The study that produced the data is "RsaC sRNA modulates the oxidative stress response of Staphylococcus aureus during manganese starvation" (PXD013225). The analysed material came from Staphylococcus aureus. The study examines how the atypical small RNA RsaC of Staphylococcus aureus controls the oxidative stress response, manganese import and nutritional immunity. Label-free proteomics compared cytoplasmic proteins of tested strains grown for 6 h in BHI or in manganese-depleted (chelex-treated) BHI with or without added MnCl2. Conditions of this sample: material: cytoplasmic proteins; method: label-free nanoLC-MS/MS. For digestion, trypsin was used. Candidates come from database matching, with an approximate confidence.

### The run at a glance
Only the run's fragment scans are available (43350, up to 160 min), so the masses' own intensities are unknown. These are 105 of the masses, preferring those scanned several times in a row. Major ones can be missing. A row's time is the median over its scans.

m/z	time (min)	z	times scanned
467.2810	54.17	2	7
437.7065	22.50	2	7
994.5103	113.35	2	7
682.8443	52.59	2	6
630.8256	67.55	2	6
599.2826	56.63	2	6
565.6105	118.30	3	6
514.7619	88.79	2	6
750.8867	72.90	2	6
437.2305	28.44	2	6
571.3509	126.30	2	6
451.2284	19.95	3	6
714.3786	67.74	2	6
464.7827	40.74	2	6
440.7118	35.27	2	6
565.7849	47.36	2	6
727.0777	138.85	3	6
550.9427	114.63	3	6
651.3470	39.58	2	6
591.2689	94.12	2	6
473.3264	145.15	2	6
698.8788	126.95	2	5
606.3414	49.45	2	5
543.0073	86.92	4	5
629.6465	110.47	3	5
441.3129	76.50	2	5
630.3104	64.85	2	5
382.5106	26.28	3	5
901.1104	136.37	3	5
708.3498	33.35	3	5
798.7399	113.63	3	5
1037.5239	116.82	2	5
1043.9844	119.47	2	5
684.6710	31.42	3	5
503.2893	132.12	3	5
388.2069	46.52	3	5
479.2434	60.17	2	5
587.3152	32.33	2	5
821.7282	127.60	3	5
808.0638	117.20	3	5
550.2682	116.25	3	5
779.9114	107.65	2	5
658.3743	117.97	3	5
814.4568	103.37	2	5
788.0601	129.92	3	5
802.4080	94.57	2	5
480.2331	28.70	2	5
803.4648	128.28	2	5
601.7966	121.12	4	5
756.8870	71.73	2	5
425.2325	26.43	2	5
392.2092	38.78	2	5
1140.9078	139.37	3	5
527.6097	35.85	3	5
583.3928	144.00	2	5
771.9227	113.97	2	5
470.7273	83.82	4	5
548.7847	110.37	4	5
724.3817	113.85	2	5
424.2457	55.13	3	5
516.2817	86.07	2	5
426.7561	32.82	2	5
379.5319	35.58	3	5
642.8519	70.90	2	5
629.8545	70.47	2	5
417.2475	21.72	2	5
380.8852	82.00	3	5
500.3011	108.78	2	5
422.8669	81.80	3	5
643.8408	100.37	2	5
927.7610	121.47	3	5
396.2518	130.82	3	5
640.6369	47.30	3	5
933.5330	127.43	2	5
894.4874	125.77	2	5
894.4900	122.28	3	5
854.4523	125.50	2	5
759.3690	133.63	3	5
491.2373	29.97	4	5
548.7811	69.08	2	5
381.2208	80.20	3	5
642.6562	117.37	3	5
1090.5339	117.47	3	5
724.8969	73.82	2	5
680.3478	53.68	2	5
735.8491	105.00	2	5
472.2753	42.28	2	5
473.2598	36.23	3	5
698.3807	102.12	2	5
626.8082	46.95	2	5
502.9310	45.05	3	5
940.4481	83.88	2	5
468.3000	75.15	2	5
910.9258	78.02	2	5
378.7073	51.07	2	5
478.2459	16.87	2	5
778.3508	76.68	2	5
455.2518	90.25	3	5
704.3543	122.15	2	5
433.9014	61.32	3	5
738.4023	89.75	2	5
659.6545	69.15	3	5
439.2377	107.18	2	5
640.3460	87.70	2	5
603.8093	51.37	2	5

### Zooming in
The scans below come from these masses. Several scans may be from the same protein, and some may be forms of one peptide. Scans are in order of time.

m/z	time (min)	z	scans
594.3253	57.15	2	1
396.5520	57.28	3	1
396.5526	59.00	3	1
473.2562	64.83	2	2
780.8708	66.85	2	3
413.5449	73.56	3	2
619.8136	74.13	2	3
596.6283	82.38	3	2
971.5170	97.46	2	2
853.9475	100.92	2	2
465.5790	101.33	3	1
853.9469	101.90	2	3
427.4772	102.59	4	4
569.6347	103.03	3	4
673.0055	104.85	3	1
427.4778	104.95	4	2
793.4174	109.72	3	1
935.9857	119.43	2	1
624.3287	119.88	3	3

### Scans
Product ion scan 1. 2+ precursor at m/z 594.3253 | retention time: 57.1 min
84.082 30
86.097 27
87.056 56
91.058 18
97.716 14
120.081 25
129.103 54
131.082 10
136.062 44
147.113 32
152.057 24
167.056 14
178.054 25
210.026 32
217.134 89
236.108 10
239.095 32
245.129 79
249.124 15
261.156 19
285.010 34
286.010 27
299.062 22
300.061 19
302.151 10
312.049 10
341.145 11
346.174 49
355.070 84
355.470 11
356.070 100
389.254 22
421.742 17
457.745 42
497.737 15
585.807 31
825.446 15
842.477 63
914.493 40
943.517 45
Peptide call: PFTPNEIKNK - 99%
Protein: Cell division protein DivIVA (TMSFP482_10780, A0A5S9I3V9)
Assignments:
147.113 → y1
261.156 → y2
389.254 → y3
842.477 → y7
421.742 → y7++
943.517 → y8
245.129 → b2
346.174 → b3
129.103 → y1-H2O
825.446 → y7-NH3
217.134 → a2
585.807 → precursor-NH3++
341.145 → int. PNE
84.082 → imm(K-NH3)
86.097 → imm(L/I)
87.056 → imm(N)
120.081 → imm(F)

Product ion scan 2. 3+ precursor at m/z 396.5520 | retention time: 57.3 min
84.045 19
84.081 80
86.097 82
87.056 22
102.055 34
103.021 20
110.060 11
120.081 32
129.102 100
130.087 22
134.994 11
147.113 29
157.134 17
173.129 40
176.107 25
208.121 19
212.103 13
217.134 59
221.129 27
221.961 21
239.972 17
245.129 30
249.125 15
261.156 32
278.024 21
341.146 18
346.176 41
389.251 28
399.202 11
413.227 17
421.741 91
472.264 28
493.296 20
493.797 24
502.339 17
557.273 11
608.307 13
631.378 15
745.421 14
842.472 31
Same neutral mass as scan 1, at another charge and at about the same time. Recurring here: scan 1's b2, b3, y1, y2, y3, y7 and y7++.
Peptide call: PFTPNEIKNK - 99%
Protein: Cell division protein DivIVA (TMSFP482_10780, A0A5S9I3V9)
Assignments:
147.113 → y1
261.156 → y2
389.251 → y3
502.339 → y4
631.378 → y5
745.421 → y6
842.472 → y7
421.741 → y7++
472.264 → y8++
245.129 → b2
346.176 → b3
557.273 → b5
129.102 → y1-H2O
130.087 → y1-NH3
413.227 → y7-NH3++
217.134 → a2
212.103 → int. PN
221.129 → int. FT-CO
249.125 → int. FT
341.146 → int. PNE
84.045 → imm(E-H2O)
84.081 → imm(K-NH3)
86.097 → imm(L/I)
87.056 → imm(N)
102.055 → imm(E)
120.081 → imm(F)

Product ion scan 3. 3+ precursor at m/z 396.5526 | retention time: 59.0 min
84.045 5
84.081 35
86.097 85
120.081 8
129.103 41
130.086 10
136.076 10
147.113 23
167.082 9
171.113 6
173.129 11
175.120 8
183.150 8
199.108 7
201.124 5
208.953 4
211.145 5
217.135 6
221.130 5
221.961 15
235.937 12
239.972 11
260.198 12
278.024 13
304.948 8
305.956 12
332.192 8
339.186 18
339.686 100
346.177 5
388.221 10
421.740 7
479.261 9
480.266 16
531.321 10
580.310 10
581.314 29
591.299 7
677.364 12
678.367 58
The same neutral mass as scan 1, in a different charge state, but 2 min later. Recurring here: that scan's b3, y1 and y7++.
Peptide call: PFTPNEIKNK - 60% / other - 40%
Protein: Cell division protein DivIVA (TMSFP482_10780, A0A5S9I3V9), if the peptide is right
Assignments:
147.113 → y1
421.740 → y7++
346.177 → b3
129.103 → y1-H2O
130.086 → y1-NH3
217.135 → a2
84.045 → imm(E-H2O)
84.081 → imm(K-NH3)
86.097 → imm(L/I)
120.081 → imm(F)
Further peaks fit a co-eluting peptide: IPTFGQK, charge 2, m/z 395.73; its peaks: b2 211.145, y3 332.192, y4 479.261, y5 580.310, y6 677.364

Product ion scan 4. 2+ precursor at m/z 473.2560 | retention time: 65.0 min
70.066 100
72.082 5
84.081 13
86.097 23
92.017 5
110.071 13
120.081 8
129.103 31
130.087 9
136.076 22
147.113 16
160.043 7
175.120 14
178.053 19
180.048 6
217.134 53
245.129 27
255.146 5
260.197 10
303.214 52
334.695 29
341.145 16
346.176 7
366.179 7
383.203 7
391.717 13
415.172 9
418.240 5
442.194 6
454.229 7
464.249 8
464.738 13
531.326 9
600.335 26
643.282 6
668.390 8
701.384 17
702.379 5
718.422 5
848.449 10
Compared with scan 2, this peptide measures about 242.14 Da lighter. Recurring here: that scan's b2, b3 and y1. Moved by the same mass: scan 2's y4 to 260.197 (y2 here), y7 to 600.335 (y5 here).
Peptide call: PFTPNEIK - 99%
Protein: Cell division protein DivIVA (TMSFP482_10780, A0A5S9I3V9)
Assignments:
147.113 → y1
260.197 → y2
600.335 → y5
701.384 → y6
848.449 → y7
245.129 → b2
346.176 → b3
129.103 → y1-H2O
130.087 → y1-NH3
217.134 → a2
464.249 → precursor-H2O++
464.738 → precursor-NH3++
341.145 → int. PNE
442.194 → int. TPNE
454.229 → int. PNEI
70.066 → imm(P)
84.081 → imm(K-NH3)
86.097 → imm(L/I)
120.081 → imm(F)
Further peaks fit a co-eluting peptide: YNHLDKR, charge 2, m/z 473.25; its peaks: y1 175.120, y2 303.214, b3 415.172, y3 418.240, y4 531.326, b5 643.282

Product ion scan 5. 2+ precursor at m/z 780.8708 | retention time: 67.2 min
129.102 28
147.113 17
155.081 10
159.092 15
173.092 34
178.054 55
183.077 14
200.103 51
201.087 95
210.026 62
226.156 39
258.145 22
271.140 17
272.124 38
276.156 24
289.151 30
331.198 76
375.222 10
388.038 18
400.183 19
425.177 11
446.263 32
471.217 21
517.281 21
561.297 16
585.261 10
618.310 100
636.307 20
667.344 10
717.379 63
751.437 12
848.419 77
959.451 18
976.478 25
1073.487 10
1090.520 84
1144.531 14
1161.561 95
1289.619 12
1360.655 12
Peptide call: AEAQANQMVGDAVEK - 99%
Protein: Cell division protein DivIVA (TMSFP482_10780, A0A5S9I3V9)
Assignments:
147.113 → y1
276.156 → y2
375.222 → y3
446.263 → y4
618.310 → y6
717.379 → y7
848.419 → y8
976.478 → y9
1090.520 → y10
1161.561 → y11
1289.619 → y12
1360.655 → y13
201.087 → b2
272.124 → b3
400.183 → b4
471.217 → b5
585.261 → b6
129.102 → y1-H2O
258.145 → y2-H2O
959.451 → y9-NH3
1073.487 → y10-NH3
1144.531 → y11-NH3
636.307 → y12-H2O++
183.077 → b2-H2O
173.092 → a2
200.103 → int. AQ
271.140 → int. AQA

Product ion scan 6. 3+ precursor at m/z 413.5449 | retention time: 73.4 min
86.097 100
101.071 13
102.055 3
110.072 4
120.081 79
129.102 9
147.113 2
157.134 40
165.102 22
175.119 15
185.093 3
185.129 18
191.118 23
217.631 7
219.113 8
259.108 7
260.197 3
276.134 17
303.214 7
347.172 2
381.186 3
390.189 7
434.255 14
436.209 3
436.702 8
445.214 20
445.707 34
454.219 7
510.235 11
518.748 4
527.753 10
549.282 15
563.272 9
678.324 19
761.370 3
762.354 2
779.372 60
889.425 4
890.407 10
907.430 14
Peptide call: LAFQTEDMKR - 99%
Protein: Cell division protein DivIVA (TMSFP482_10780, A0A5S9I3V9)
Assignments:
175.119 → y1
303.214 → y2
434.255 → y3
217.631 → y3++
549.282 → y4
678.324 → y5
779.372 → y6
390.189 → y6++
907.430 → y7
454.219 → y7++
527.753 → y8++
563.272 → y9++
185.129 → b2
381.186 → y6-H2O++
889.425 → y7-H2O
890.407 → y7-NH3
445.214 → y7-H2O++
445.707 → y7-NH3++
518.748 → y8-H2O++
157.134 → a2
191.118 → int. AF-CO
219.113 → int. AF
276.134 → int. FQ
347.172 → int. AFQ
86.097 → imm(L/I)
101.071 → imm(Q)
102.055 → imm(E)
120.081 → imm(F)

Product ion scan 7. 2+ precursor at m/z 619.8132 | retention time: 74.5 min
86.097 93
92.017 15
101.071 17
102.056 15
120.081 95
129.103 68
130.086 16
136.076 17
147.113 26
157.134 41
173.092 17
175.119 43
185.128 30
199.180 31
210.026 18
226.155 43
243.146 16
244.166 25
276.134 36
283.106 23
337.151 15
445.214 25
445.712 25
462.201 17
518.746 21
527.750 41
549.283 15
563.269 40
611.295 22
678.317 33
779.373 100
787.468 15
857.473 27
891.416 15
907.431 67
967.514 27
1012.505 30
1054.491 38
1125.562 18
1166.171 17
Same neutral mass as scan 6, at another charge. The peaks in common include that scan's b2, y1, y4, y5, y6, y7, y8++ and y9++.
Peptide call: LAFQTEDMKR - 99%
Protein: Cell division protein DivIVA (TMSFP482_10780, A0A5S9I3V9)
Assignments:
175.119 → y1
549.283 → y4
678.317 → y5
779.373 → y6
907.431 → y7
1054.491 → y8
527.750 → y8++
563.269 → y9++
185.128 → b2
445.214 → y7-H2O++
445.712 → y7-NH3++
518.746 → y8-H2O++
157.134 → a2
611.295 → precursor-NH3++
276.134 → int. FQ
86.097 → imm(L/I)
101.071 → imm(Q)
102.056 → imm(E)
120.081 → imm(F)

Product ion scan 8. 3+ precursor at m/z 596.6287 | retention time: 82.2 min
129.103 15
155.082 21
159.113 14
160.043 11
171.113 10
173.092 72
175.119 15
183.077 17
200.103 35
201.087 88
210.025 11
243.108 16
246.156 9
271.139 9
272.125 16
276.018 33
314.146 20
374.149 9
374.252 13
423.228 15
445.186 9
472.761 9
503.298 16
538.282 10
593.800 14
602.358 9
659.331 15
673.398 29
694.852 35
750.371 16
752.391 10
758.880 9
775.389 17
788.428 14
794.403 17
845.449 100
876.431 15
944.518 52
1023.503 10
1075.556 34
Relative to scan 5, the neutral mass is about 227.14 Da heavier. Shared peaks include scan 5's b2 and b3. Moved by the same mass: that scan's y1 to 374.252 (y3 here), y2 to 503.298 (y4 here), y3 to 602.358 (y5 here), y4 to 673.398 (y6 here), y6 to 845.449 (y8 here).
Peptide call: AEAQANQMVGDAVEKAR - 99%
Protein: Cell division protein DivIVA (TMSFP482_10780, A0A5S9I3V9)
Assignments:
175.119 → y1
246.156 → y2
374.252 → y3
503.298 → y4
602.358 → y5
673.398 → y6
788.428 → y7
845.449 → y8
423.228 → y8++
944.518 → y9
472.761 → y9++
1075.556 → y10
538.282 → y10++
659.331 → y12++
694.852 → y13++
758.880 → y14++
794.403 → y15++
201.087 → b2
272.125 → b3
593.800 → y11-NH3++
750.371 → y14-NH3++
183.077 → b2-H2O
173.092 → a2
171.113 → int. AV
200.103 → int. AQ
243.108 → int. NQ
271.139 → int. AQA
314.146 → int. QAN
374.149 → int. NQM
445.186 → int. ANQM

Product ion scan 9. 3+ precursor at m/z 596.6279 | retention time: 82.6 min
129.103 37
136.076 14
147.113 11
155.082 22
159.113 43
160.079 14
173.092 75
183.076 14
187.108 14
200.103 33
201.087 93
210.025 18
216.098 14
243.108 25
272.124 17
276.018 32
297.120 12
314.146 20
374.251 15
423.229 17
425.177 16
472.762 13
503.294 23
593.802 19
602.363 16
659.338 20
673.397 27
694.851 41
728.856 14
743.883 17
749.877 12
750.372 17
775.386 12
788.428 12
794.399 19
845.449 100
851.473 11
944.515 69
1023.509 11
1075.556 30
Same precursor as scan 8 and at about the same time. Recurring here: that scan's y8, y8++, y9, y9++, y10, y12++, y13++ and y15++.
Peptide call: AEAQANQMVGDAVEKAR - 99%
Protein: Cell division protein DivIVA (TMSFP482_10780, A0A5S9I3V9)
Assignments:
374.251 → y3
503.294 → y4
602.363 → y5
673.397 → y6
788.428 → y7
845.449 → y8
423.229 → y8++
944.515 → y9
472.762 → y9++
1075.556 → y10
659.338 → y12++
694.851 → y13++
794.399 → y15++
201.087 → b2
272.124 → b3
593.802 → y11-NH3++
749.877 → y14-H2O++
750.372 → y14-NH3++
183.076 → b2-H2O
173.092 → a2
200.103 → int. AQ
243.108 → int. NQ
314.146 → int. QAN

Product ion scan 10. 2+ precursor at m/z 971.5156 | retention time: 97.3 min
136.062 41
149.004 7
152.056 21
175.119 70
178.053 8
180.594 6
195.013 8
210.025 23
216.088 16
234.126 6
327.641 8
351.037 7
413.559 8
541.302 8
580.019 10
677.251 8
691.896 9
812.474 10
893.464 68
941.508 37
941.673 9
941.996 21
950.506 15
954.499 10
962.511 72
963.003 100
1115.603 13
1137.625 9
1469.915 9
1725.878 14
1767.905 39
Peptide call: unknown

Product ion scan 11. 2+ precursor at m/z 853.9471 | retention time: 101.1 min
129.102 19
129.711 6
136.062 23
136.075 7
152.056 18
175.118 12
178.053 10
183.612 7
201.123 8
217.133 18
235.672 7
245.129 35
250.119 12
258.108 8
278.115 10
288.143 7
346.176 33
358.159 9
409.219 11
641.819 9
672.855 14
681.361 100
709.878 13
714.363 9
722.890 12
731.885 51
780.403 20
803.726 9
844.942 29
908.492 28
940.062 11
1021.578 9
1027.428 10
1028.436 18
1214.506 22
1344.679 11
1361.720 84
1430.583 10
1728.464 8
Compared with scan 1, this peptide measures about 519.24 Da heavier. Recurring here: that scan's b2 and b3. Shifted by that mass, divided by the ion's charge: that scan's y2 to 780.403 (y6 here), y3 to 908.492 (y7 here), y7 to 1361.720 (y11 here), y7++ to 681.361 (y11++ here).
Peptide call: PFTPNEIKNKEFSR - 99%
Protein: Cell division protein DivIVA (TMSFP482_10780, A0A5S9I3V9)
Assignments:
175.118 → y1
409.219 → y3
780.403 → y6
908.492 → y7
1021.578 → y8
1361.720 → y11
681.361 → y11++
731.885 → y12++
245.129 → b2
346.176 → b3
1344.679 → y11-NH3
672.855 → y11-NH3++
714.363 → b12-H2O++
217.133 → a2
844.942 → precursor-H2O++

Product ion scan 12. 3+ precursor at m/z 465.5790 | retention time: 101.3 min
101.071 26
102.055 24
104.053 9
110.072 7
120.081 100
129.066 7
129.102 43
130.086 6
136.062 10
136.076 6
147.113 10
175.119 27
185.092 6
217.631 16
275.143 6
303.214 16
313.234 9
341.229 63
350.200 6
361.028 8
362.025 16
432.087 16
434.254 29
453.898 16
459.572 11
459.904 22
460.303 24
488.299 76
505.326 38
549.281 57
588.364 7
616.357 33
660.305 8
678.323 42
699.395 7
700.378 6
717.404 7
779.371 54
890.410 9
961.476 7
Compared with scan 6, this peptide measures about 156.10 Da heavier. Shared peaks include scan 6's y1, y2, y3, y3++, y4, y5 and y6. Moved by the same mass: that scan's b2 to 341.229 (b3 here).
Peptide call: RLAFQTEDMKR - 99%
Protein: Cell division protein DivIVA (TMSFP482_10780, A0A5S9I3V9)
Assignments:
175.119 → y1
303.214 → y2
434.254 → y3
217.631 → y3++
549.281 → y4
275.143 → y4++
678.323 → y5
779.371 → y6
341.229 → b3
488.299 → b4
616.357 → b5
717.404 → b6
961.476 → b8
890.410 → y7-NH3
699.395 → b6-H2O
700.378 → b6-NH3
350.200 → b6-H2O++
313.234 → a3
460.303 → a4
588.364 → a5
459.572 → precursor-H2O+++
459.904 → precursor-NH3+++
101.071 → imm(Q)
102.055 → imm(E)
104.053 → imm(M)
120.081 → imm(F)

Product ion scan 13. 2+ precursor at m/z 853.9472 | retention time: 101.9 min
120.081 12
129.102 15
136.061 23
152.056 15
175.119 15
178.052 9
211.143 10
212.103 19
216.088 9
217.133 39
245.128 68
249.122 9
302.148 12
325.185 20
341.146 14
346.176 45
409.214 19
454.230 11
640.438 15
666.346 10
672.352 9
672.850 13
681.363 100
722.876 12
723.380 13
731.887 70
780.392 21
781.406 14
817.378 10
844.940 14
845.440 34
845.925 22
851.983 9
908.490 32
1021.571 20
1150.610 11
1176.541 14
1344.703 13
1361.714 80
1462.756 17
The same precursor as scan 11. Shared peaks include that scan's y1, y3, y6, y7, y8, y11, y11++ and y12++.
Peptide call: PFTPNEIKNKEFSR - 99%
Protein: Cell division protein DivIVA (TMSFP482_10780, A0A5S9I3V9)
Assignments:
175.119 → y1
409.214 → y3
666.346 → y5
780.392 → y6
908.490 → y7
1021.571 → y8
1150.610 → y9
1361.714 → y11
681.363 → y11++
1462.756 → y12
731.887 → y12++
245.128 → b2
346.176 → b3
723.380 → b12++
1344.703 → y11-NH3
672.352 → y11-H2O++
672.850 → y11-NH3++
722.876 → y12-H2O++
217.133 → a2
844.940 → precursor-H2O++
845.440 → precursor-NH3++
212.103 → int. PN
249.122 → int. FT
341.146 → int. PNE
454.230 → int. PNEI
120.081 → imm(F)

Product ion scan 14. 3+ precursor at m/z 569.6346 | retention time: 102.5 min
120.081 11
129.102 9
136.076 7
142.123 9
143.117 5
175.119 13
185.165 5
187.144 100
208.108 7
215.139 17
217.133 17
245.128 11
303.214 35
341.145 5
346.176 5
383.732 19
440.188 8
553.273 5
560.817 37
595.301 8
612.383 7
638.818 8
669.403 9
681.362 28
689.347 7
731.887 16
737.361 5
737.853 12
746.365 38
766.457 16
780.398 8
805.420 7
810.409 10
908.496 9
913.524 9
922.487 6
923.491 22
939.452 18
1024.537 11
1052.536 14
The same neutral mass as scan 13, in a different charge state. Recurring here: scan 13's b2, b3, y1, y6, y7, y11++ and y12++.
Peptide call: PFTPNEIKNKEFSR - 90%
Protein: Cell division protein DivIVA (TMSFP482_10780, A0A5S9I3V9)
Assignments:
175.119 → y1
780.398 → y6
908.496 → y7
681.362 → y11++
731.887 → y12++
805.420 → y13++
245.128 → b2
346.176 → b3
217.133 → a2
341.145 → int. PNE
120.081 → imm(F)
Further peaks fit a co-eluting peptide: QPFPGPGLGIR, charge 2, m/z 569.82; its peaks: y6 612.383, y7 669.403, y8 766.457, y9 913.524

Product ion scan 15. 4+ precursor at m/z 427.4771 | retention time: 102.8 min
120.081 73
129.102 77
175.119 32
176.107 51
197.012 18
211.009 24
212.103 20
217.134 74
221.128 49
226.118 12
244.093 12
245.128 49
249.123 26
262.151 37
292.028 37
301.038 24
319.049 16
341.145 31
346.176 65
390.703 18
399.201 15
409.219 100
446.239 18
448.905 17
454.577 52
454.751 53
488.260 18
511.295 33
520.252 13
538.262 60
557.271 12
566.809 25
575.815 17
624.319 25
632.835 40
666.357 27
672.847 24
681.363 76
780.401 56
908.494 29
Same neutral mass as scan 11, at another charge, but 2 min later. The peaks in common include scan 11's b2, b3, y1, y3, y6, y7 and y11++.
Peptide call: PFTPNEIKNKEFSR - 99%
Protein: Cell division protein DivIVA (TMSFP482_10780, A0A5S9I3V9)
Assignments:
175.119 → y1
262.151 → y2
409.219 → y3
538.262 → y4
666.357 → y5
780.401 → y6
390.703 → y6++
908.494 → y7
454.751 → y7++
511.295 → y8++
575.815 → y9++
632.835 → y10++
681.363 → y11++
454.577 → y11+++
488.260 → y12+++
245.128 → b2
346.176 → b3
557.271 → b5
520.252 → y4-H2O
446.239 → y7-NH3++
566.809 → y9-H2O++
624.319 → y10-NH3++
672.847 → y11-NH3++
217.134 → a2
212.103 → int. PN
221.128 → int. FT-CO
244.093 → int. NE
249.123 → int. FT
341.145 → int. PNE
120.081 → imm(F)

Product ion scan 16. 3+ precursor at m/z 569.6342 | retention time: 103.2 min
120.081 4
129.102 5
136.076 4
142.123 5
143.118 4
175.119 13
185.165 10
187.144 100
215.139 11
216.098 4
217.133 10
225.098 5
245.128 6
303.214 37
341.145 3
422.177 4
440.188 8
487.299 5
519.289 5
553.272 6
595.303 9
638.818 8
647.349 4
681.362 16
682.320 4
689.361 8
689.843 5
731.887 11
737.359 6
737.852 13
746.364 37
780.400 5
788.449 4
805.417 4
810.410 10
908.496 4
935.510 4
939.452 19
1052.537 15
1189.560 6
Same neutral mass as scan 13, in a different charge state. Recurring here: that scan's b2, y1, y6, y7, y11++ and y12++.
Peptide call: PFTPNEIKNKEFSR - 90%
Protein: Cell division protein DivIVA (TMSFP482_10780, A0A5S9I3V9)
Assignments:
175.119 → y1
780.400 → y6
908.496 → y7
681.362 → y11++
731.887 → y12++
805.417 → y13++
245.128 → b2
217.133 → a2
120.081 → imm(F)

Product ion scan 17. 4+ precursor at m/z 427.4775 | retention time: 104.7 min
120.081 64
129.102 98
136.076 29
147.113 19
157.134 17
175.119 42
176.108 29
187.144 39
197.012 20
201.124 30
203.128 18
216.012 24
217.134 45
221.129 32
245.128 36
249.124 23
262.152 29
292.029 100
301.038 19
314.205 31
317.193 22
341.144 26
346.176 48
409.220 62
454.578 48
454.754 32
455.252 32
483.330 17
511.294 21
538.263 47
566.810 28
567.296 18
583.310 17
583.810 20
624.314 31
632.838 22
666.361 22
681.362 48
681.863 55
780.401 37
The same neutral mass as scan 16, at another charge, but 2 min later. The peaks in common include that scan's b2, y1, y6 and y11++.
Peptide call: PFTPNEIKNKEFSR - 99%
Protein: Cell division protein DivIVA (TMSFP482_10780, A0A5S9I3V9)
Assignments:
175.119 → y1
262.152 → y2
409.220 → y3
538.263 → y4
666.361 → y5
780.401 → y6
454.754 → y7++
511.294 → y8++
632.838 → y10++
681.362 → y11++
454.578 → y11+++
245.128 → b2
346.176 → b3
566.810 → y9-H2O++
217.134 → a2
221.129 → int. FT-CO
249.124 → int. FT
341.144 → int. PNE
120.081 → imm(F)
455.252 → y7++ iso1
681.863 → y11++ iso1

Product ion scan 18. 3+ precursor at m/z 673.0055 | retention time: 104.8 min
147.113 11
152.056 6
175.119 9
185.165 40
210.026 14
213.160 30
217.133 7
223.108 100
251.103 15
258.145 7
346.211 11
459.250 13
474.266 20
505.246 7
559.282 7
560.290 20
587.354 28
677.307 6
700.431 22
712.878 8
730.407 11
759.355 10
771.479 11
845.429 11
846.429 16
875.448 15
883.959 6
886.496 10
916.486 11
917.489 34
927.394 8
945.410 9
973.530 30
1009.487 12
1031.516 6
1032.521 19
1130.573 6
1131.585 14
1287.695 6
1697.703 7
Peptide call: SYQDVHQSVSDALIQAQK - 99%
Protein: Cell division protein DivIVA (TMSFP482_10780, A0A5S9I3V9)
Assignments:
147.113 → y1
346.211 → y3
474.266 → y4
587.354 → y5
700.431 → y6
771.479 → y7
886.496 → y8
973.530 → y9
1287.695 → y12
712.878 → y13++
883.959 → y16++
251.103 → b2
945.410 → b8
258.145 → y2-NH3
875.448 → y16-NH3++
927.394 → b8-H2O
223.108 → a2

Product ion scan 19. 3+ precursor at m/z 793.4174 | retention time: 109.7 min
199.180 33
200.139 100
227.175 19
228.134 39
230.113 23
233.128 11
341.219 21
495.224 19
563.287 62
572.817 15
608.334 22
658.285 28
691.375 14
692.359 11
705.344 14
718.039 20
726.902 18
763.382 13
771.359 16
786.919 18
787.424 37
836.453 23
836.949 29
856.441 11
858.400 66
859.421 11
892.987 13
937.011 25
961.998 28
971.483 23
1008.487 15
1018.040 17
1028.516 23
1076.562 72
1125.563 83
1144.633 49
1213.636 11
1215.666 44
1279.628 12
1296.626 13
Peptide call: unassigned
Some peaks fit a peptide that may have been co-isolated: IINATSQAGVEGNPGLSLYC[+57.0215]STK, charge 3, m/z 794.06; its peaks: b2 227.175, b3 341.219, y4 495.224, y5 658.285, y7 858.400, y8 971.483, y10 1125.563, y12 1296.626

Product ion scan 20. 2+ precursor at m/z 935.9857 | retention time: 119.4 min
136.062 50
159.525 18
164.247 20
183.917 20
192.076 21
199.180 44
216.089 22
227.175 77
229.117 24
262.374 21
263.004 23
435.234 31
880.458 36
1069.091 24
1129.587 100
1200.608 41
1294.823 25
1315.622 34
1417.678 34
Peptide call: LLVETDAPYLSPHPYR - 90%
Protein: Deoxyribonuclease YcfH (ycfH, A0A8G2M9R9)
Assignments:
435.234 → y3
1129.587 → y9
1200.608 → y10
1315.622 → y11
227.175 → b2
199.180 → a2
229.117 → int. VE

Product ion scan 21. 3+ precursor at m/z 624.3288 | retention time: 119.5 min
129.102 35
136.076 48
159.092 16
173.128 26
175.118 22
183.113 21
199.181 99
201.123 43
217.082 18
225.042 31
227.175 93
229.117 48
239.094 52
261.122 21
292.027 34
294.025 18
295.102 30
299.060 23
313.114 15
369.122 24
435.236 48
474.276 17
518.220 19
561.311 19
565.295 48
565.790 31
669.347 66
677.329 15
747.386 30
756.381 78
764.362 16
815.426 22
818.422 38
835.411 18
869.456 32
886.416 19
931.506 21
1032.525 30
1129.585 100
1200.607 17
Same neutral mass as scan 20, in a different charge state and at about the same time. Recurring here: scan 20's b2, y3, y9 and y10.
Peptide call: LLVETDAPYLSPHPYR - 99%
Protein: Deoxyribonuclease YcfH (ycfH, A0A8G2M9R9)
Assignments:
175.118 → y1
435.236 → y3
669.347 → y5
756.381 → y6
869.456 → y7
1032.525 → y8
1129.585 → y9
565.295 → y9++
1200.607 → y10
227.175 → b2
764.362 → y13-H2O++
199.181 → a2
173.128 → int. LS-CO
183.113 → int. LS-H2O
201.123 → int. LS
217.082 → int. TD
229.117 → int. VE
261.122 → int. PY
136.076 → imm(Y)

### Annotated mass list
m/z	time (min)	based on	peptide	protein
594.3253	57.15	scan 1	PFTPNEIKNK	Cell division protein DivIVA (A0A5S9I3V9)
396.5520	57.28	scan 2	PFTPNEIKNK	Cell division protein DivIVA (A0A5S9I3V9)
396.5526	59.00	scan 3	PFTPNEIKNK (uncertain)	Cell division protein DivIVA (A0A5S9I3V9), if the peptide is right
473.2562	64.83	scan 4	PFTPNEIK	Cell division protein DivIVA (A0A5S9I3V9)
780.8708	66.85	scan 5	AEAQANQMVGDAVEK	Cell division protein DivIVA (A0A5S9I3V9)
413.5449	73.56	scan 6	LAFQTEDMKR	Cell division protein DivIVA (A0A5S9I3V9)
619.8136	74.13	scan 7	LAFQTEDMKR	Cell division protein DivIVA (A0A5S9I3V9)
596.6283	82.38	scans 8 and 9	AEAQANQMVGDAVEKAR	Cell division protein DivIVA (A0A5S9I3V9)
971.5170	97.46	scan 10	not assigned	-
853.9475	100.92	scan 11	PFTPNEIKNKEFSR	Cell division protein DivIVA (A0A5S9I3V9)
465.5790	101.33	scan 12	RLAFQTEDMKR	Cell division protein DivIVA (A0A5S9I3V9)
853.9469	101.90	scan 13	PFTPNEIKNKEFSR	Cell division protein DivIVA (A0A5S9I3V9)
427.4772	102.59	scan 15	PFTPNEIKNKEFSR	Cell division protein DivIVA (A0A5S9I3V9)
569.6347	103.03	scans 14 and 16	PFTPNEIKNKEFSR	Cell division protein DivIVA (A0A5S9I3V9)
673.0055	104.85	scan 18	SYQDVHQSVSDALIQAQK	Cell division protein DivIVA (A0A5S9I3V9)
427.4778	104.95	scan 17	PFTPNEIKNKEFSR	Cell division protein DivIVA (A0A5S9I3V9)
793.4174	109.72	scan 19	not assigned	-
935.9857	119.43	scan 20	LLVETDAPYLSPHPYR	ycfH
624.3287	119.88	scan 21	LLVETDAPYLSPHPYR	ycfH

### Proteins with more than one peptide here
- Scans 1, 2, 4, 5, 6, 7, 8, 9, 11, 12, 13, 14, 15, 16, 17 and 18: 8 peptides of Cell division protein DivIVA (TMSFP482_10780, A0A5S9I3V9). These scans cover residues 2-15, 59-76 and 96-123 of its 205 residues. Scan 3 may belong here too.